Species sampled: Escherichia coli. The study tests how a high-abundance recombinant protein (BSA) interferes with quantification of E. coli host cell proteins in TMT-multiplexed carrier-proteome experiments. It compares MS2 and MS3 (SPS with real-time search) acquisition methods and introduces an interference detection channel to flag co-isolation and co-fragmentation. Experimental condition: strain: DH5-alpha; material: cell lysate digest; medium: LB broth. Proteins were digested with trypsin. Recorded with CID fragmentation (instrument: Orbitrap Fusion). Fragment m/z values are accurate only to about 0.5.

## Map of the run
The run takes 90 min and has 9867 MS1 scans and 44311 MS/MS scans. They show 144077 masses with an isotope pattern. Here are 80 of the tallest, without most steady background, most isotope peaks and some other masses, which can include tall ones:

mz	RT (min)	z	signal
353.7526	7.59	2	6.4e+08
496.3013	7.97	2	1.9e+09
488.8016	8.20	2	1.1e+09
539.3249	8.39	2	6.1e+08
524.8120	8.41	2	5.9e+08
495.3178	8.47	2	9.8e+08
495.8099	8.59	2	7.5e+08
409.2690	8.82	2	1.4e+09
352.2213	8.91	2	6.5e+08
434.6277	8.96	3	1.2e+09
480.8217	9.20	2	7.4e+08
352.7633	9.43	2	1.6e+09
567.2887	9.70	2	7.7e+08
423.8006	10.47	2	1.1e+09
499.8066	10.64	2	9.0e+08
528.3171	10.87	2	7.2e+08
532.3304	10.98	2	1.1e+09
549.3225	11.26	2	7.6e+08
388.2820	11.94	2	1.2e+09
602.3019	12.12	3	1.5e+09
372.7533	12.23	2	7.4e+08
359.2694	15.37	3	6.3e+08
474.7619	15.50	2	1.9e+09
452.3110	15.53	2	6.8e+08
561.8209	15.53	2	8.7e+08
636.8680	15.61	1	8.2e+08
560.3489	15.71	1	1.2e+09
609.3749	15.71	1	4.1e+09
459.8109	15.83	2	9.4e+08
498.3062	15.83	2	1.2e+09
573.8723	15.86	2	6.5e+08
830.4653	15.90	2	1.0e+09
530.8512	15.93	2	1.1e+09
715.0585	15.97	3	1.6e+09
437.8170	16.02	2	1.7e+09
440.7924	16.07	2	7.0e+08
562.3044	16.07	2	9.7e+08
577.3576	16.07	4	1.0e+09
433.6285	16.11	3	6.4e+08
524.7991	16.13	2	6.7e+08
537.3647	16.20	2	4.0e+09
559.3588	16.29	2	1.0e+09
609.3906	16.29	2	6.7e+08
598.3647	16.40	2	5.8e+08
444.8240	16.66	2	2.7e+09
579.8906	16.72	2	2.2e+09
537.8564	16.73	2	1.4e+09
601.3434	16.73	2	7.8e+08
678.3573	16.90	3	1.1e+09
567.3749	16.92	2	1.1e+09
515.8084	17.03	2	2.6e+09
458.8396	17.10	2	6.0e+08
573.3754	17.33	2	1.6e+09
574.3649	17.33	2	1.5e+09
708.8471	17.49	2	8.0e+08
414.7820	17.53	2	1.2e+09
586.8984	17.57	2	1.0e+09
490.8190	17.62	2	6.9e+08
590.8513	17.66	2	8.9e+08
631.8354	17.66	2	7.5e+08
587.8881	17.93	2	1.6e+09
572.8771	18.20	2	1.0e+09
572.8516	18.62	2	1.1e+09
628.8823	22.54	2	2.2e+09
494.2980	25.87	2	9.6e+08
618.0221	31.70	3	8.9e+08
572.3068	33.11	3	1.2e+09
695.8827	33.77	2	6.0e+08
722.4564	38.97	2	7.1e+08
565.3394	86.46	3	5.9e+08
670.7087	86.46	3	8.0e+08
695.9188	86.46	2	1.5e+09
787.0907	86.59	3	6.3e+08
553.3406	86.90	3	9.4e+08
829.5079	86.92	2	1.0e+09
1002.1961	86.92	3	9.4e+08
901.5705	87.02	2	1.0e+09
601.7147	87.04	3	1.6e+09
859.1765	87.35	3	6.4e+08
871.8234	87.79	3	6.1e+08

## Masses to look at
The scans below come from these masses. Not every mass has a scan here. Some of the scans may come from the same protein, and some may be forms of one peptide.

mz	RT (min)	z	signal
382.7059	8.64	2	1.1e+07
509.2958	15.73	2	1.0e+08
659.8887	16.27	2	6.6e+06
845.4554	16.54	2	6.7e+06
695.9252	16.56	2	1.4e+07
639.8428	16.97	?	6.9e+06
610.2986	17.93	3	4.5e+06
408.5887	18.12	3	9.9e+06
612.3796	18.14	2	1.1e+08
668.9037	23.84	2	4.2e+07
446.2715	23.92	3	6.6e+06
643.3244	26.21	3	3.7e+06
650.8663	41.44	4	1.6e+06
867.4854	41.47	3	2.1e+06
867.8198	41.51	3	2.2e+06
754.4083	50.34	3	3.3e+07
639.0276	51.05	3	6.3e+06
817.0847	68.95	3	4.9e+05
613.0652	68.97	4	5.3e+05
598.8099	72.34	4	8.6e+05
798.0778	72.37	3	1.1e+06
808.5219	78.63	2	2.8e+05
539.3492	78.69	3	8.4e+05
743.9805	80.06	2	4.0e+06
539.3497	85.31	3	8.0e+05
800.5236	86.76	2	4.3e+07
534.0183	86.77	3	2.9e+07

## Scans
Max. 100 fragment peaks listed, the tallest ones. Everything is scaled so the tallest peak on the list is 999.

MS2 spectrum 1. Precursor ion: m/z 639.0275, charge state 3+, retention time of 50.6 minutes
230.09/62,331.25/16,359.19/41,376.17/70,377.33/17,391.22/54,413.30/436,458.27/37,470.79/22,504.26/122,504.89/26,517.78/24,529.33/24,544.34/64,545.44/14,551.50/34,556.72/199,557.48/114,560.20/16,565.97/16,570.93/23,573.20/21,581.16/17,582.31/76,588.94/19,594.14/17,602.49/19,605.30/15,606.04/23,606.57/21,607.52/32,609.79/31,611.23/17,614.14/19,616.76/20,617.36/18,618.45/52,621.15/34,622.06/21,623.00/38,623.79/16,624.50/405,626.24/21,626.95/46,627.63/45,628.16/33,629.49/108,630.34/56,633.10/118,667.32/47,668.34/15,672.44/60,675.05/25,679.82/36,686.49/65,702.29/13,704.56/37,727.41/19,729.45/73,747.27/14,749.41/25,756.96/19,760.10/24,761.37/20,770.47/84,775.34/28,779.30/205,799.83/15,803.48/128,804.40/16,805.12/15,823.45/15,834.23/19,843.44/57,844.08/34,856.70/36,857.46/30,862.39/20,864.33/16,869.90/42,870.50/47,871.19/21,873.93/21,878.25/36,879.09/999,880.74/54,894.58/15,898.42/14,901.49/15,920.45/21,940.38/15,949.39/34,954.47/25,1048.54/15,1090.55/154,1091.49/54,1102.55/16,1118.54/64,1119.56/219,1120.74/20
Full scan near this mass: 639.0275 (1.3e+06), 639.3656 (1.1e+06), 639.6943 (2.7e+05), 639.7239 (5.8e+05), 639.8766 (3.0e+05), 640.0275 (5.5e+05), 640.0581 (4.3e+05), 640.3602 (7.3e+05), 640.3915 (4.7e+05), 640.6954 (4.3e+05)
Best hit: [TMT6plex]-EVVFASIDTGTPAK[TMT6plex] and a sodium ion in place of a proton (+21.982 Da), position not fixed by the fragments - high
Protein: 4-deoxy-L-threo-5-hexosulose-uronate ketol-isomerase (kduI, Q46938)
What each peak is:
359.19  b1
376.17  y1
377.33  y1 M+1
458.27  b2
470.79  y7^2+
529.33  a3
544.34  y3
545.44  y3 M+1
556.72  b8^2+
570.93  y9^2+
633.10  prec-18^3+
679.82  y11^2+
729.45  y12^2+
775.34  b5
779.30  y13^2+
803.48  y6
804.40  y6 M+1
862.39  b6

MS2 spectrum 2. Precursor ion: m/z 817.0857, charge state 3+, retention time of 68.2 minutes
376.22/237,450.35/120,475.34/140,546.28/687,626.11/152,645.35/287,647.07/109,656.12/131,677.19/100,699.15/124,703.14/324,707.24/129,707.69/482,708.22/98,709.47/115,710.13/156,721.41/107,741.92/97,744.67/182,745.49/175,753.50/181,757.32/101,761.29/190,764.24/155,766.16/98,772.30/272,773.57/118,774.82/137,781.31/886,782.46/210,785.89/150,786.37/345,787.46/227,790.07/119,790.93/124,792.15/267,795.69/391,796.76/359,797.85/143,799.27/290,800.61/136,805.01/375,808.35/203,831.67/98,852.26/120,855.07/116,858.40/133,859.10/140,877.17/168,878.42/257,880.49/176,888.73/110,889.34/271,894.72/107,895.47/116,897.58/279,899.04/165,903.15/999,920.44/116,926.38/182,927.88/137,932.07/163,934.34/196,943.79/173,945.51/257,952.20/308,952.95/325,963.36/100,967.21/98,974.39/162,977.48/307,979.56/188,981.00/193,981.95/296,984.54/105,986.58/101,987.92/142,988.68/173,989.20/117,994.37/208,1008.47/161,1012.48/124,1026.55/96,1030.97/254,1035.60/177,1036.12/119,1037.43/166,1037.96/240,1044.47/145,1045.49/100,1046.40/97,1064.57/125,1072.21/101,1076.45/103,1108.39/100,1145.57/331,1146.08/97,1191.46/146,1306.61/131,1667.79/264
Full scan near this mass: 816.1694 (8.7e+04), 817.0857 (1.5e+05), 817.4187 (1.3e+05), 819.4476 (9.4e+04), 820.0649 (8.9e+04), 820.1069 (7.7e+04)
Best hit: [TMT6plex]-GMVGENQVFDDMDHVAVK[TMT6plex] - very high
Protein: 4-deoxy-L-threo-5-hexosulose-uronate ketol-isomerase (kduI, Q46938)
What each peak is:
376.22  y1
475.34  y2
546.28  y3
645.35  y4
703.14  y10^2+ or b5
799.27  b6-18
880.49  y6-17
897.58  y6
903.15  b14^2+
945.51  b7
952.20  b15^2+
967.21  y15^2+
987.92  b16^2+
1026.55  b8-18
1037.43  b17^2+
1044.47  b8
1045.49  b8 M+1
1191.46  b9
1306.61  b10
1667.79  b13

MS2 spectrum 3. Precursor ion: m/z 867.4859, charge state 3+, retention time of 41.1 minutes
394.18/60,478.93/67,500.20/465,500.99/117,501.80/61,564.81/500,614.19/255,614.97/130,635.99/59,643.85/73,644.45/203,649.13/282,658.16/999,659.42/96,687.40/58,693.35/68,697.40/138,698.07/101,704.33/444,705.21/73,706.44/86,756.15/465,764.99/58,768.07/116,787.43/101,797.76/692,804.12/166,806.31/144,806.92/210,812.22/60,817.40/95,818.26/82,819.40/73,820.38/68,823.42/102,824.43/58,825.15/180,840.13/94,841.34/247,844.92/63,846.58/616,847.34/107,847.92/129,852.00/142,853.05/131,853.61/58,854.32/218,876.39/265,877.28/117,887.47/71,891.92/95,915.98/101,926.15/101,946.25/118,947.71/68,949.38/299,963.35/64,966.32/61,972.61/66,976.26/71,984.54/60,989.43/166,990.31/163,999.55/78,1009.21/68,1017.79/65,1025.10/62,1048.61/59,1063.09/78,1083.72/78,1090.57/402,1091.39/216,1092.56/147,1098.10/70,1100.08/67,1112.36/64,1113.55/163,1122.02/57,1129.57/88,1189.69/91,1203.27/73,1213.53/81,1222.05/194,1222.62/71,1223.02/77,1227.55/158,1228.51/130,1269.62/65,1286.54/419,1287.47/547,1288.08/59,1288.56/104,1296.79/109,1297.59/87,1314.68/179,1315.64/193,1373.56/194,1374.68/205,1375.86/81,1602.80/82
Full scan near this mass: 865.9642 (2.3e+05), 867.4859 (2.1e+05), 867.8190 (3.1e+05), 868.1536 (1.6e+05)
Best hit: [TMT6plex]-K[TMT6plex]VTPDEVSPVTLGDNLTSNR - very high
Protein: 4-deoxy-L-threo-5-hexosulose-uronate ketol-isomerase (kduI, Q46938)
What each peak is:
394.18  b3^2+
500.20  b5^2+
564.81  b6^2+
643.85  y12^2+
658.16  b8^2+
704.33  y6
705.21  y6 M+1
706.44  b9^2+
756.15  b10^2+
787.43  b3
806.92  b11^2+
876.39  y8
877.28  y8 M+1
891.92  b13^2+
989.43  y9
999.55  b5
1090.57  y10
1091.39  y10 M+1
1113.55  b17^2+
1189.69  y11
1213.53  b19^2+
1227.55  b7
1228.51  b7 M+1
1269.62  y12-17
1286.54  y12
1296.79  b8-18
1314.68  b8
1373.56  y13
1374.68  y13 M+1

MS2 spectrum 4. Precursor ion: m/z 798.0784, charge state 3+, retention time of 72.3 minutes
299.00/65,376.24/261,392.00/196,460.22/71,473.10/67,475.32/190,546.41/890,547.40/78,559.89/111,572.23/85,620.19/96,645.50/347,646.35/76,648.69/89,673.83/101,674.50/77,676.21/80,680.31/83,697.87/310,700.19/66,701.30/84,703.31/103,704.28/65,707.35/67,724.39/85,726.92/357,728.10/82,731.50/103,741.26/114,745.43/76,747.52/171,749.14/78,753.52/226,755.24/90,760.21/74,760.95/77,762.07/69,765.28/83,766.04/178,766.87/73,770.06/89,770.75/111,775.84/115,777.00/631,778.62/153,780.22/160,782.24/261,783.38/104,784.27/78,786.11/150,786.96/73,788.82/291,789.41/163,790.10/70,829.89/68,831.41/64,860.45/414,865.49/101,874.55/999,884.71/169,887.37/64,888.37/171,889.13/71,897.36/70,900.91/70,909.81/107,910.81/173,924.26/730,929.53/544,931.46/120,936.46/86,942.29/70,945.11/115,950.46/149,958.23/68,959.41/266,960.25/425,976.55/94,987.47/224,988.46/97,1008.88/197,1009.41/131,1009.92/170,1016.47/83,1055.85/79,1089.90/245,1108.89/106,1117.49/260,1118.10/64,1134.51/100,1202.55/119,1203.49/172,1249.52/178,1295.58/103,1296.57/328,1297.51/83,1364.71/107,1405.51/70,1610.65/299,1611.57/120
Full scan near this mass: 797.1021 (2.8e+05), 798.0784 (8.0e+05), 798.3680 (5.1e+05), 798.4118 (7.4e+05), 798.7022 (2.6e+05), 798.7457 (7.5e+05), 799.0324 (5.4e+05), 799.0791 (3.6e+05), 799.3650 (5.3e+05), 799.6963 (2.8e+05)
Relative to scan 2, this peptide measures about 57.02 Da lighter. The peaks in common include scan 2's y1, y2, y3, y4 and y6. Shifted by that mass: scan 2's b7 to 888.37 (b6 here), b8 to 987.47 (b7 here), b9 to 1134.51 (b8 here), b10 to 1249.52 (b9 here), b13 to 1610.65 (b12 here).
Best hit: [TMT6plex]-MVGENQVFDDMDHVAVK[TMT6plex] - very high
Protein: 4-deoxy-L-threo-5-hexosulose-uronate ketol-isomerase (kduI, Q46938)
What each peak is:
376.24  y1
460.22  b2
475.32  y2
546.41  y3
547.40  y3 M+1
572.23  y8^2+
645.50  y4
646.35  b4
673.83  b10-18^2+
703.31  y10^2+
760.21  b5
860.45  a6
874.55  b13^2+
888.37  b6
897.36  y6
924.26  b14^2+
929.53  y14-18^2+
950.46  b15-18^2+
959.41  b15^2+
987.47  b7
988.46  b7 M+1
1008.88  b16^2+
1016.47  y16^2+
1134.51  b8
1249.52  b9
1364.71  b10
1610.65  b12
1611.57  b12 M+1

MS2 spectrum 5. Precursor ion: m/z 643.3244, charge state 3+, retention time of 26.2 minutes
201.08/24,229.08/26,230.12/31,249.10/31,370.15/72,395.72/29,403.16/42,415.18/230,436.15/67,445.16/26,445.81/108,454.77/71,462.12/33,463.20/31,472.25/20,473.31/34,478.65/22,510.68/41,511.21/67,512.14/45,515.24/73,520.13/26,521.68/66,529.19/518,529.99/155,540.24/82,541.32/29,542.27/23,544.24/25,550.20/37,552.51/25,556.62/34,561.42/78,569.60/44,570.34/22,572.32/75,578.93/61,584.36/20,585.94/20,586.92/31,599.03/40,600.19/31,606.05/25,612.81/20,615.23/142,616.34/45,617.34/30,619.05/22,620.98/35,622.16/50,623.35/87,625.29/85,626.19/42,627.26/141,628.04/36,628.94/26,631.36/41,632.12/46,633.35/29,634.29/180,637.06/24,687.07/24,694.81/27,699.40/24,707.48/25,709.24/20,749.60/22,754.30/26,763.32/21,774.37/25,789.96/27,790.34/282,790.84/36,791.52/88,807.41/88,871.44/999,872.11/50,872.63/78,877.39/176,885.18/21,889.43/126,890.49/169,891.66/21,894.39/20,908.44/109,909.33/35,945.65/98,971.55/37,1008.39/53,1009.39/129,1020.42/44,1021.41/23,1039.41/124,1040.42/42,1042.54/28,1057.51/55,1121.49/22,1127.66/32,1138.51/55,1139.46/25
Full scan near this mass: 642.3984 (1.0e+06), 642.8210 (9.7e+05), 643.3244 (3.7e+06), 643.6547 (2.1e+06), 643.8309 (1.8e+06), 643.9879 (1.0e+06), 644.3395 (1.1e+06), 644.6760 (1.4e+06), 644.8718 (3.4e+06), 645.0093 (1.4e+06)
Best hit: [TMT6plex]-VADEYTMVYSHIDR - very high
Protein: 4-deoxy-L-threo-5-hexosulose-uronate ketol-isomerase (kduI, Q46938)
What each peak is:
403.16  y3
445.16  y7^2+
515.24  b3
540.24  y4
541.32  y4 M+1
627.26  y5
634.29  y10-17^2+ or y10-18^2+
763.32  b11^2+
790.34  y6
807.41  b5
871.44  y7-18
877.39  b13^2+
889.43  y7
890.49  b6-18
891.66  b6-18 M+1
908.44  b6
909.33  b6 M+1
1020.42  y8
1039.41  b7
1040.42  b7 M+1
1121.49  y9
1138.51  b8
1139.46  b8 M+1

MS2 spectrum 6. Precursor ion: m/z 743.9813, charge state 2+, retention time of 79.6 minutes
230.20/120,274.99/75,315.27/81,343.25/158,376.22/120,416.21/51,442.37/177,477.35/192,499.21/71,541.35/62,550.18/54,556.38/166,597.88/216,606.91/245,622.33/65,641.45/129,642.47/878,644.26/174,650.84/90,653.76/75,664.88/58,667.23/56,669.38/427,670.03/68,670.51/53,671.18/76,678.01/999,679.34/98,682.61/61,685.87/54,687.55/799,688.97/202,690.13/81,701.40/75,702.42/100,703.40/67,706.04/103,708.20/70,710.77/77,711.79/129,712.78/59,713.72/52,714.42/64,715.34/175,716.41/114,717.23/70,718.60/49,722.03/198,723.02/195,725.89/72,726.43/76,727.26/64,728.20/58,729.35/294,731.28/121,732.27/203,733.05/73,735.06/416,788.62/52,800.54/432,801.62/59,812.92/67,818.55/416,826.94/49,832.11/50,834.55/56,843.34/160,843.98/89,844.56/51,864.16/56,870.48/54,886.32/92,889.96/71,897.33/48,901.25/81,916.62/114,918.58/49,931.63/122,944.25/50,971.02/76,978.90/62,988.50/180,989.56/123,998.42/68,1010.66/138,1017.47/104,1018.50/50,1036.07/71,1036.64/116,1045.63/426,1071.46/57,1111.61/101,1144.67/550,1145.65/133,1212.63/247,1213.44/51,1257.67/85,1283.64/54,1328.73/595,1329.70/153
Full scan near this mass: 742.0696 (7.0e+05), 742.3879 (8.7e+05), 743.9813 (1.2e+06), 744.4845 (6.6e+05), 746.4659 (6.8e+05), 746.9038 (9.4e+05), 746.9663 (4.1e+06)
Best hit: [TMT6plex]-IVGGIMPITK[TMT6plex] - very high
Protein: 4-deoxy-L-threo-5-hexosulose-uronate ketol-isomerase (kduI, Q46938)
What each peak is:
315.27  a1
343.25  b1
376.22  y1
442.37  b2
477.35  y2
556.38  b4
641.45  a5
669.38  b5
687.55  y4
735.06  prec-18^2+
800.54  b6
801.62  b6 M+1
818.55  y5
931.63  y6
988.50  y7
989.56  y7 M+1
1010.66  b8
1045.63  y8
1111.61  b9
1144.67  y9
1145.65  y9 M+1

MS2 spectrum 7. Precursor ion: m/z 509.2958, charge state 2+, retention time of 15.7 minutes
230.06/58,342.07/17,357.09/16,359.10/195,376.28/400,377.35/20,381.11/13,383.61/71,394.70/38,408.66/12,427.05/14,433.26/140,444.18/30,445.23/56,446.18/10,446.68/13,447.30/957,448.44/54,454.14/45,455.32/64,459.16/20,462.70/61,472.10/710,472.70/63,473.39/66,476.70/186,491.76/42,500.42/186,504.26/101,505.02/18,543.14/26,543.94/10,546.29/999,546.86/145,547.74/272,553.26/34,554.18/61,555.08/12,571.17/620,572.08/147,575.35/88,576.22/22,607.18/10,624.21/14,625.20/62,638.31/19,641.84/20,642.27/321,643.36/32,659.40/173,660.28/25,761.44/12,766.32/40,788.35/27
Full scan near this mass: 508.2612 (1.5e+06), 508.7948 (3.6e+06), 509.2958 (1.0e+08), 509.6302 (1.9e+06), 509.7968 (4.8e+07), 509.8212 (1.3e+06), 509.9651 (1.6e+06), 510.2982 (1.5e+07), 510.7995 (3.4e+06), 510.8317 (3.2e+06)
Best hit: [Acetyl]-NISDVAK[TMT6plex] - low
Protein: HTH-type transcriptional regulator CueR (cueR, Q8XD09), if the peptide is right
What each peak is:
359.10  y1-17
376.28  y1
377.35  y1 M+1
444.18  a4
447.30  y2
448.44  y2 M+1
454.14  b4-18
472.10  b4
500.42  prec-18^2+
546.29  y3
553.26  b5-18
554.18  b5-17
555.08  b5-17 M+1
571.17  b5
572.08  b5 M+1
625.20  b6-17
642.27  b6

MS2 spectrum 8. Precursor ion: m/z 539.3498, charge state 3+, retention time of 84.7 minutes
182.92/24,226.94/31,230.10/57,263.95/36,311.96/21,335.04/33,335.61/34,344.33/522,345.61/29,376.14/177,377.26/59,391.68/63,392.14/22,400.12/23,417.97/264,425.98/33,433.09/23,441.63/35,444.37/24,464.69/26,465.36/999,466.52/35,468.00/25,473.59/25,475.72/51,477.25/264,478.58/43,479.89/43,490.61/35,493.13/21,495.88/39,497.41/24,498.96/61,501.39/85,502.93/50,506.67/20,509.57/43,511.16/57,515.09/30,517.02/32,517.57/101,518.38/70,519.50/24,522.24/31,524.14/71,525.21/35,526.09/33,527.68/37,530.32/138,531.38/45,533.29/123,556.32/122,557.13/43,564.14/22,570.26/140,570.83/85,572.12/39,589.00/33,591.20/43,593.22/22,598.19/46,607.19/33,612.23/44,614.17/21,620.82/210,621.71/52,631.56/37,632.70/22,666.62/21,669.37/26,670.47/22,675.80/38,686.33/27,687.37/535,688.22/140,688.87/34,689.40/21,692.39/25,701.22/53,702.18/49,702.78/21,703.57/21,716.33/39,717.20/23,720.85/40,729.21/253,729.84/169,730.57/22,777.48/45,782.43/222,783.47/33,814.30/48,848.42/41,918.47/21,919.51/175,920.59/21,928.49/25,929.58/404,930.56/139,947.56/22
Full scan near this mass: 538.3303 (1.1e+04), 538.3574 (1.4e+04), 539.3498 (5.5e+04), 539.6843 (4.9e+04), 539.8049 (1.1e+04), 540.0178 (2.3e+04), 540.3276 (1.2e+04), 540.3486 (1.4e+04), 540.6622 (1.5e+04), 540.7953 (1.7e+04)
Relative to scan 6, the neutral mass is about 129.08 Da heavier. Shared peaks include that scan's y1, y2 and y4. Shifted by that mass: scan 6's b6 to 929.58 (b7 here), y5 to 947.56 (y6 here).
Best hit: [TMT6plex]-IIVGGIM[Oxidation]PITK[TMT6plex] - very high
Protein: 4-deoxy-L-threo-5-hexosulose-uronate ketol-isomerase (kduI, Q46938)
What each peak is:
344.33  y4^2+
376.14  y1
377.26  y1 M+1
417.97  y5^2+
465.36  b7^2+
477.25  y2
533.29  prec-18^3+
570.26  b9^2+
620.82  b10^2+
687.37  y4
688.22  y4 M+1
782.43  b6
783.47  b6 M+1
929.58  b7
930.56  b7 M+1
947.56  y6

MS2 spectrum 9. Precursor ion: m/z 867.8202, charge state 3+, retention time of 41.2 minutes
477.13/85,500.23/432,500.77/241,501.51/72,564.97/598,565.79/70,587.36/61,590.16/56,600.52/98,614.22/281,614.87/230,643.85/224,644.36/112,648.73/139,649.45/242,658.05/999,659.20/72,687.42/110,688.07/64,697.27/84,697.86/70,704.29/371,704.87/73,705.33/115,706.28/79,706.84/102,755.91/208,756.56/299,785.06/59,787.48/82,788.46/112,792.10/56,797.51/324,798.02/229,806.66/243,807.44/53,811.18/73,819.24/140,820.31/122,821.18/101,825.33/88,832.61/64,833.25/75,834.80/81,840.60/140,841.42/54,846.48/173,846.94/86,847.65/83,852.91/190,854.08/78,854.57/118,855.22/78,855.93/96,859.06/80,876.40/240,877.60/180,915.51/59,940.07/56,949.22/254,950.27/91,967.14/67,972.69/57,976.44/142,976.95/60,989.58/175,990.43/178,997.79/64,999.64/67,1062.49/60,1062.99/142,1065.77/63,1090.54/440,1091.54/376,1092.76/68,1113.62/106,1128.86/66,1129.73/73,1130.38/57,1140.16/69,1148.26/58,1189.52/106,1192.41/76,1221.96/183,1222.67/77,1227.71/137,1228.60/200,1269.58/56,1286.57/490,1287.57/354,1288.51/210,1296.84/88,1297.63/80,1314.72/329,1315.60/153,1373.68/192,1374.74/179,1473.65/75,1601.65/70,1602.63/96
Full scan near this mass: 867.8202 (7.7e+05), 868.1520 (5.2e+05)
Best hit: [TMT6plex]-K[TMT6plex]VTPDEVSPVTLGDNLTSNR picked at isotope +1 - high
Protein: 4-deoxy-L-threo-5-hexosulose-uronate ketol-isomerase (kduI, Q46938)
What each peak is:
477.13  y4
500.23  b5^2+
564.97  b6^2+
587.36  b1
590.16  y5
643.85  y12^2+
658.05  b8^2+
687.42  y13^2+
704.29  y6
755.91  b10^2+
787.48  b3
797.51  b11-18^2+
806.66  b11^2+
819.24  y7
859.06  y16^2+
876.40  y8
940.07  b14-18^2+
989.58  y9
999.64  b5
1062.49  b16^2+
1090.54  y10
1091.54  y10 M+1
1113.62  b17^2+
1189.52  y11
1227.71  b7
1269.58  y12-17
1286.57  y12
1287.57  y12 M+1
1314.72  b8
1315.60  b8 M+1
1373.68  y13
1374.74  y13 M+1
1601.65  y15

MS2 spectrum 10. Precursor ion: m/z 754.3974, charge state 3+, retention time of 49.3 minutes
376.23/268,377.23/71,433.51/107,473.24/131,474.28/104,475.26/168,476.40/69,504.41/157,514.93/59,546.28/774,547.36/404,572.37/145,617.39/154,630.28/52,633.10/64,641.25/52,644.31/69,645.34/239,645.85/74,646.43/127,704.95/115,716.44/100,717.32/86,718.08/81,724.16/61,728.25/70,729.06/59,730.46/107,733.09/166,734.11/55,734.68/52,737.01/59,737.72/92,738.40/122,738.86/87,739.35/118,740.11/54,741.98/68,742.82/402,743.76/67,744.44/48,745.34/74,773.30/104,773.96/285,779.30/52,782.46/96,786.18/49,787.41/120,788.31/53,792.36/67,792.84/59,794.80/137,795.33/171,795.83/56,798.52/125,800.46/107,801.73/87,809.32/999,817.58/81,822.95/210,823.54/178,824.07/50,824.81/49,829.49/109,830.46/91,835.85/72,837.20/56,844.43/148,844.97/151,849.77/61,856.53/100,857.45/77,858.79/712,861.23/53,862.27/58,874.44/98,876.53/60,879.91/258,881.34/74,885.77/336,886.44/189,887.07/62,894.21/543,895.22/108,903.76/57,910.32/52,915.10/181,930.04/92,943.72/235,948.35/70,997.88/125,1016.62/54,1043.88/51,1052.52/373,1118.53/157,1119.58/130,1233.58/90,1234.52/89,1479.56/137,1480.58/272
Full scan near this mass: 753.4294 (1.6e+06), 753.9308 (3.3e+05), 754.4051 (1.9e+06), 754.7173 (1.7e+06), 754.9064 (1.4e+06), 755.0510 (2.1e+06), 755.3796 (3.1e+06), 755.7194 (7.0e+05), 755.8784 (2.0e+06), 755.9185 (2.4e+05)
Compared with scan 4, the neutral mass is about 131.04 Da lighter. Shared peaks include that scan's y1, y2, y3, y4 and y8^2+. Moved by the same mass, divided by the ion's charge: scan 4's b7 to 856.53 (b6 here), b9 to 1118.53 (b8 here), b10 to 1233.58 (b9 here), b12 to 1479.56 (b11 here), b13^2+ to 809.32 (b12^2+ here).
Best hit: [TMT6plex]-VGENQVFDDMDHVAVK[TMT6plex] - very high
Protein: 4-deoxy-L-threo-5-hexosulose-uronate ketol-isomerase (kduI, Q46938)
What each peak is:
376.23  y1
377.23  y1 M+1
475.26  y2
476.40  y2 M+1
546.28  y3
572.37  y8^2+
617.39  b9^2+
645.34  y4
782.46  y5
809.32  b12^2+
856.53  b6
858.79  b13^2+
894.21  b14^2+
943.72  b15^2+
1118.53  b8
1119.58  b8 M+1
1233.58  b9
1479.56  b11

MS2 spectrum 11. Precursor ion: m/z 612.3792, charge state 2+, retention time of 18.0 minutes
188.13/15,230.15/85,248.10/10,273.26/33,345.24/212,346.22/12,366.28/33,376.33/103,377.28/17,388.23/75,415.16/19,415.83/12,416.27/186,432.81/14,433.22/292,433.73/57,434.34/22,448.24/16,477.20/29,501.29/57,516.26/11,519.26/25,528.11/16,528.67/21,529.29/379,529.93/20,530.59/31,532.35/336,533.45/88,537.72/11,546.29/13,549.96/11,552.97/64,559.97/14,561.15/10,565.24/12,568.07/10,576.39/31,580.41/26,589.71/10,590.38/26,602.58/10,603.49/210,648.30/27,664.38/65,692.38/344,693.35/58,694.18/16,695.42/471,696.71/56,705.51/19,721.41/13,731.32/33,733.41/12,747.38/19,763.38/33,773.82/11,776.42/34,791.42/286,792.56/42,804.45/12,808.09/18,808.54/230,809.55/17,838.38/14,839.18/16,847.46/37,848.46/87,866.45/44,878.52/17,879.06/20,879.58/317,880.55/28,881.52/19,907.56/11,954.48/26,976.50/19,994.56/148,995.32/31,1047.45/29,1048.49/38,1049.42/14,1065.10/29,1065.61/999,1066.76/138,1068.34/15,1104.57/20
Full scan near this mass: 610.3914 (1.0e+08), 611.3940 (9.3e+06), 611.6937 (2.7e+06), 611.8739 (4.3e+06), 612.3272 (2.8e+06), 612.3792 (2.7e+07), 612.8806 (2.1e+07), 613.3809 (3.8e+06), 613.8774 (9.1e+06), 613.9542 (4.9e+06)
Best hit: [TMT6plex]-DALYVGK[TMT6plex] - very high
Protein: 4-deoxy-L-threo-5-hexosulose-uronate ketol-isomerase (kduI, Q46938)
What each peak is:
345.24  b1
376.33  y1
377.28  y1 M+1
388.23  a2
416.27  b2
433.22  y2
501.29  a3
529.29  b3
532.35  y3
533.45  y3 M+1
603.49  prec-18^2+
664.38  a4
692.38  b4
693.35  b4 M+1
695.42  y4
791.42  b5
792.56  b5 M+1
808.54  y5
809.55  y5 M+1
848.46  b6
879.58  y6
880.55  y6 M+1

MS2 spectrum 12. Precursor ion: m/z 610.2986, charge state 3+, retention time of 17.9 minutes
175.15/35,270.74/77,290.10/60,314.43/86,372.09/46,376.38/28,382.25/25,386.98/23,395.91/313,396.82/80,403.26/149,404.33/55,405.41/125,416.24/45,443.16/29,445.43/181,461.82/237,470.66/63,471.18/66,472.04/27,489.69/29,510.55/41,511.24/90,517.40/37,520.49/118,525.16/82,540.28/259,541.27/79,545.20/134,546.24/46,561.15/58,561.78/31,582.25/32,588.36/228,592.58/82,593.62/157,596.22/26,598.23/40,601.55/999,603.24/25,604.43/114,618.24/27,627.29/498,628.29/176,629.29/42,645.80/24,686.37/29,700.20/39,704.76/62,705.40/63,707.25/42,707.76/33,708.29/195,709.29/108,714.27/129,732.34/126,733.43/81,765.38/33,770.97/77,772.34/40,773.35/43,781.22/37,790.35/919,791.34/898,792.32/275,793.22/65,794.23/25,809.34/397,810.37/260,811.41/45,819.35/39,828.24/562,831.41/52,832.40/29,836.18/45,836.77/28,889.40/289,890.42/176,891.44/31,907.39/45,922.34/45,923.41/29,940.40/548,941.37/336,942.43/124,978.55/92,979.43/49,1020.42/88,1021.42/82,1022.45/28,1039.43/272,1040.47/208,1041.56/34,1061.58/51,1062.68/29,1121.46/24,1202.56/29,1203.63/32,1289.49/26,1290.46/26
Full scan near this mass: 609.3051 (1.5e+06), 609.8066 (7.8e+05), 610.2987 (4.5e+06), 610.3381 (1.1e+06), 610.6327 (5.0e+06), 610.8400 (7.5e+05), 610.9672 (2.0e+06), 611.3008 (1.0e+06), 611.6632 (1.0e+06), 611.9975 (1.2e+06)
Compared with scan 5, this peptide measures about 99.08 Da lighter. The peaks in common include that scan's y3, y4, y5, y6, y7, y7^2+, y8 and y9. Shifted by that mass: scan 5's b3 to 416.24 (b2 here), b5 to 708.29 (b4 here), b6 to 809.34 (b5 here), b7 to 940.40 (b6 here), b8 to 1039.43 (b7 here).
Best hit: [TMT6plex]-ADEYTMVYSHIDR - very high
Protein: 4-deoxy-L-threo-5-hexosulose-uronate ketol-isomerase (kduI, Q46938)
What each peak is:
175.15  y1
290.10  y2
314.43  y5^2+
395.91  y6^2+
403.26  y3
404.33  y3 M+1
416.24  b2
445.43  y7^2+
461.82  b6-18^2+
470.66  b6^2+
511.24  y8^2+ or b7-18^2+
520.49  b7^2+
540.28  y4
541.27  y4 M+1
545.20  b3
546.24  b3 M+1
601.55  b8^2+
604.43  prec-18^3+
627.29  y5
628.29  y5 M+1
707.25  y11^2+
708.29  b4
709.29  b4 M+1
714.27  b10^2+
772.34  y6-18
773.35  y6-17
790.35  y6
809.34  b5
810.37  b5 M+1
828.24  b12^2+
889.40  y7
890.42  y7 M+1
922.34  b6-18
923.41  b6-18 M+1
940.40  b6
941.37  b6 M+1
1020.42  y8
1039.43  b7
1040.47  b7 M+1
1121.46  y9
1202.56  b8
1289.49  b9
1290.46  b9 M+1

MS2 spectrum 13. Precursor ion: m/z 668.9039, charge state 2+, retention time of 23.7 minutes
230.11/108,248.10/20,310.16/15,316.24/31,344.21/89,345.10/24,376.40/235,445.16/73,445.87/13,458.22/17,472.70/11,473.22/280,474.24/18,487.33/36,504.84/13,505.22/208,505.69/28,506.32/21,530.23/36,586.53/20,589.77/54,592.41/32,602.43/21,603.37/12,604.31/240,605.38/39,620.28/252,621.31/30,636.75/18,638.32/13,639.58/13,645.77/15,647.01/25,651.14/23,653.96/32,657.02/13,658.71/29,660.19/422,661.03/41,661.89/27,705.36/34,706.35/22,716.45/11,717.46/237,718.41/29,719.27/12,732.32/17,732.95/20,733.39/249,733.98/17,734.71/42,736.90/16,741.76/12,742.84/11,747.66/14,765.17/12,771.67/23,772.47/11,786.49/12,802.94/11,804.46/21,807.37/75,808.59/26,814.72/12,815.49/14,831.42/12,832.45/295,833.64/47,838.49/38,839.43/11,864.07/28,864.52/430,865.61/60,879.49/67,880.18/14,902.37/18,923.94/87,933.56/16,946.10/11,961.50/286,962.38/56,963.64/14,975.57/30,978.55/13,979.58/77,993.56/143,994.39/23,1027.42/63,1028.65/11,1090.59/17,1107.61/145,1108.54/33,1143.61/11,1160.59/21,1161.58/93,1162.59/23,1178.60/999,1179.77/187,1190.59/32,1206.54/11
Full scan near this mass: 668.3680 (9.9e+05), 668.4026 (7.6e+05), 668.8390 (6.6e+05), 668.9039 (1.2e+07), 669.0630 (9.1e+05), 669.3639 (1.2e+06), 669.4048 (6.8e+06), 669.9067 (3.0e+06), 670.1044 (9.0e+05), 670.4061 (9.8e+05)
Best hit: [TMT6plex]-NEFLVEK[TMT6plex] - very high
Protein: 4-deoxy-L-threo-5-hexosulose-uronate ketol-isomerase (kduI, Q46938)
What each peak is:
316.24  a1
344.21  b1
376.40  y1
445.16  a2
473.22  b2
474.24  b2 M+1
487.33  y2-18
505.22  y2
592.41  a3
602.43  b3-18
604.31  y3
605.38  y3 M+1
620.28  b3
621.31  b3 M+1
660.19  prec-18^2+
705.36  a4
717.46  y4
718.41  y4 M+1
733.39  b4
804.46  a5
832.45  b5
833.64  b5 M+1
864.52  y5
865.61  y5 M+1
961.50  b6
962.38  b6 M+1
975.57  y6-18
993.56  y6
994.39  y6 M+1

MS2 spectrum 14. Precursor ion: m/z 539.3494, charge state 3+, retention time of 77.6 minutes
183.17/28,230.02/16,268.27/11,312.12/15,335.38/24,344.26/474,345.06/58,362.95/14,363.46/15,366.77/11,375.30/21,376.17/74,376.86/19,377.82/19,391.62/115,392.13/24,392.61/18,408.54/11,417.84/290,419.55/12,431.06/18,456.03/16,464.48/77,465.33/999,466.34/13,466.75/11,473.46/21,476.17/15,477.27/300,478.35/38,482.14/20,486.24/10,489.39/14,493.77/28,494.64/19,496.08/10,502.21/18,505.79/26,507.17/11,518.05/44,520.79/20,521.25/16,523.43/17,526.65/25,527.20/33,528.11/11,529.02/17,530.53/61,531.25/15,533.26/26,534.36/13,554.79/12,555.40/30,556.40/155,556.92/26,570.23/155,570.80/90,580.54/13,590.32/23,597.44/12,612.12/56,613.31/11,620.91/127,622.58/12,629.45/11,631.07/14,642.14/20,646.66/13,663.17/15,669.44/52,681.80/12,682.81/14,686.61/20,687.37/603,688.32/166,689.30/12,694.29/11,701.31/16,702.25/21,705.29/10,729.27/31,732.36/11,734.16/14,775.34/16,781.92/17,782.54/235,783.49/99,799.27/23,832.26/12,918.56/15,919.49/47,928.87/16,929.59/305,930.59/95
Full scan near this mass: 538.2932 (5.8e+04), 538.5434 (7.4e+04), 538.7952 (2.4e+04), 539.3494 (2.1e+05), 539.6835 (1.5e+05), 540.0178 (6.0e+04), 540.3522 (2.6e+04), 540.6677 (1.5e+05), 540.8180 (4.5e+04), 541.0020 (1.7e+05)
Same precursor as scan 8, but 7 min earlier. Recurring here: scan 8's b7^2+, b9^2+, b10^2+, y1, y2, y4, y4^2+ and y5^2+.
Best hit: [TMT6plex]-IIVGGIM[Oxidation]PITK[TMT6plex] - very high
Protein: 4-deoxy-L-threo-5-hexosulose-uronate ketol-isomerase (kduI, Q46938)
What each peak is:
344.26  y4^2+
376.17  y1
391.62  b6^2+
417.84  y5^2+
465.33  b7^2+
477.27  y2
478.35  y2 M+1
555.40  b3
570.23  b9^2+
590.32  y3
620.91  b10^2+
687.37  y4
688.32  y4 M+1
782.54  b6
783.49  b6 M+1
929.59  b7
930.59  b7 M+1

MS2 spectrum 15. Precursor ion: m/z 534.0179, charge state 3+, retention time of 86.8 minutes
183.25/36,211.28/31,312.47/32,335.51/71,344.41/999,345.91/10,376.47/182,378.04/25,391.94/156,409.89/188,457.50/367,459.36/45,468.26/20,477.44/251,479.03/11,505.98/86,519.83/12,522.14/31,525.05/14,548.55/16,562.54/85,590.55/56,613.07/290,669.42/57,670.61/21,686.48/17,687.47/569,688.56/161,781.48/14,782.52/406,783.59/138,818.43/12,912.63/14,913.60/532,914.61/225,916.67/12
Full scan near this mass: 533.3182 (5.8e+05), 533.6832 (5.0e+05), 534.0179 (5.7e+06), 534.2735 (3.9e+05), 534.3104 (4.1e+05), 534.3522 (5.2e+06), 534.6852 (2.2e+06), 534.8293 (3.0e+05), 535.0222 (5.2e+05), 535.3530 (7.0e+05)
Against scan 14, this peptide measures about 15.99 Da lighter. Shared peaks include scan 14's b6, b6^2+, y1, y2, y3, y4 and y4^2+. Moved by the same mass, divided by the ion's charge: scan 14's b7 to 913.60, b7^2+ to 457.50, b9^2+ to 562.54, b10^2+ to 613.07, y5^2+ to 409.89.
Best hit: [TMT6plex]-IIVGGIMPITK[TMT6plex] - very high
Protein: 4-deoxy-L-threo-5-hexosulose-uronate ketol-isomerase (kduI, Q46938)
What each peak is:
344.41  y4^2+
376.47  y1
391.94  b6^2+
409.89  y5^2+
457.50  b7^2+
459.36  y2-18
477.44  y2
505.98  b8^2+
562.54  b9^2+
590.55  y3
613.07  b10^2+
687.47  y4
688.56  y4 M+1
782.52  b6
783.59  b6 M+1
818.43  y5
913.60  b7
914.61  b7 M+1

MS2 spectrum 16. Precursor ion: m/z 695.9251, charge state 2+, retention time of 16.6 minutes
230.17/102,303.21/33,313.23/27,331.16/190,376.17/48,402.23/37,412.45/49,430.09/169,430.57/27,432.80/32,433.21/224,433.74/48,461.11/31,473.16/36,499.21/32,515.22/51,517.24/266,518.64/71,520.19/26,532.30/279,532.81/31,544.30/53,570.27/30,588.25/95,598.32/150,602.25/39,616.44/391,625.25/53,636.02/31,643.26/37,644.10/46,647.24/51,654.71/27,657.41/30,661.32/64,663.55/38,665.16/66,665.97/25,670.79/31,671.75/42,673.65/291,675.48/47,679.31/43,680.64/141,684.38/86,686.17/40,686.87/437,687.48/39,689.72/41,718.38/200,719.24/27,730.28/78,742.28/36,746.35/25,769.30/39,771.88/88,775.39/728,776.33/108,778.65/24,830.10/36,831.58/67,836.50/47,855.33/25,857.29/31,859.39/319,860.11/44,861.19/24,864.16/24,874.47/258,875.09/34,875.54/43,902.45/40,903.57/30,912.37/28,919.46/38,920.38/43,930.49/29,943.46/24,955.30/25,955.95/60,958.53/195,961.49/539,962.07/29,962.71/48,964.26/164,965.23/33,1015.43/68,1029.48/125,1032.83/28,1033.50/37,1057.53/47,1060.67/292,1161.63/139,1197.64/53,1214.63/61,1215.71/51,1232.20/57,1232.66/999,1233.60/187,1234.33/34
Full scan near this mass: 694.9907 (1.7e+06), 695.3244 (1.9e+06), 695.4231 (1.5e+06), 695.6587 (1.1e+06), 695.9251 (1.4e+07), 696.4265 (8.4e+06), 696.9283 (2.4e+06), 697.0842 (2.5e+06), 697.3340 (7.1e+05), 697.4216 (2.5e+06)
Best hit: [TMT6plex]-TVSVGGEVGK[TMT6plex] - very high
Protein: 4-deoxy-L-threo-5-hexosulose-uronate ketol-isomerase (kduI, Q46938)
What each peak is:
303.21  a1
331.16  b1
376.17  y1
402.23  a2
430.09  b2
433.21  y2
499.21  b3-18
517.24  b3
532.30  y3
588.25  a4
598.32  b4-18
616.44  b4
661.32  y4
686.87  prec-18^2+
718.38  y5
719.24  y5 M+1
730.28  b6
775.39  y6
776.33  y6 M+1
859.39  b7
874.47  y7
930.49  a8
943.46  y8-18
958.53  b8
961.49  y8
1015.43  b9
1060.67  y9

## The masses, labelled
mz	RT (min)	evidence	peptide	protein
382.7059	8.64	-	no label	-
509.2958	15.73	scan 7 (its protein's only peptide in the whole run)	[Acetyl]-NISDVAK[TMT6plex] (uncertain)	cueR, if the peptide is right (rests on one peptide)
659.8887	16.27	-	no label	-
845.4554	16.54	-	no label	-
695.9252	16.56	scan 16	[TMT6plex]-TVSVGGEVGK[TMT6plex]	kduI
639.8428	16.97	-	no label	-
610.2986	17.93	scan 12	[TMT6plex]-ADEYTMVYSHIDR	kduI
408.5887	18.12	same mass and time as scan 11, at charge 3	[TMT6plex]-DALYVGK[TMT6plex]	kduI
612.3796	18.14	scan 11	[TMT6plex]-DALYVGK[TMT6plex]	kduI
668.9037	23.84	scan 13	[TMT6plex]-NEFLVEK[TMT6plex]	kduI
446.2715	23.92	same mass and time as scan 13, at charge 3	[TMT6plex]-NEFLVEK[TMT6plex]	kduI
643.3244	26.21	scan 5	[TMT6plex]-VADEYTMVYSHIDR	kduI
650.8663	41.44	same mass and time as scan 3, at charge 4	[TMT6plex]-K[TMT6plex]VTPDEVSPVTLGDNLTSNR	kduI
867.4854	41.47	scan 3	[TMT6plex]-K[TMT6plex]VTPDEVSPVTLGDNLTSNR	kduI
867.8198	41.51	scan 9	[TMT6plex]-K[TMT6plex]VTPDEVSPVTLGDNLTSNR picked at isotope +1	kduI
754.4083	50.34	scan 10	[TMT6plex]-VGENQVFDDMDHVAVK[TMT6plex]	kduI
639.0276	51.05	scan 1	[TMT6plex]-EVVFASIDTGTPAK[TMT6plex] and a sodium ion in place of a proton (+21.982 Da), position not fixed by the fragments	kduI
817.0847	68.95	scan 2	[TMT6plex]-GMVGENQVFDDMDHVAVK[TMT6plex]	kduI
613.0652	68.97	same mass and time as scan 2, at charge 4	[TMT6plex]-GMVGENQVFDDMDHVAVK[TMT6plex]	kduI
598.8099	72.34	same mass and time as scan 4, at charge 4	[TMT6plex]-MVGENQVFDDMDHVAVK[TMT6plex]	kduI
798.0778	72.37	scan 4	[TMT6plex]-MVGENQVFDDMDHVAVK[TMT6plex]	kduI
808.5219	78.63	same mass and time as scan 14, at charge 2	[TMT6plex]-IIVGGIM[Oxidation]PITK[TMT6plex]	kduI
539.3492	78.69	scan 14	[TMT6plex]-IIVGGIM[Oxidation]PITK[TMT6plex]	kduI
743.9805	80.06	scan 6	[TMT6plex]-IVGGIMPITK[TMT6plex]	kduI
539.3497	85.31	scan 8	[TMT6plex]-IIVGGIM[Oxidation]PITK[TMT6plex]	kduI
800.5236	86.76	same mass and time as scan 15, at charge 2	[TMT6plex]-IIVGGIMPITK[TMT6plex]	kduI
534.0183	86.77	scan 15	[TMT6plex]-IIVGGIMPITK[TMT6plex]	kduI

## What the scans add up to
- Scans 1, 2, 3, 4, 5, 6, 8, 9, 10, 11, 12, 13, 14, 15 and 16: 12 peptides of 4-deoxy-L-threo-5-hexosulose-uronate ketol-isomerase (kduI, Q46938). These scans cover residues 22-28, 31-65, 102-108, 112-125, 141-160 and 258-275 of its 278 residues.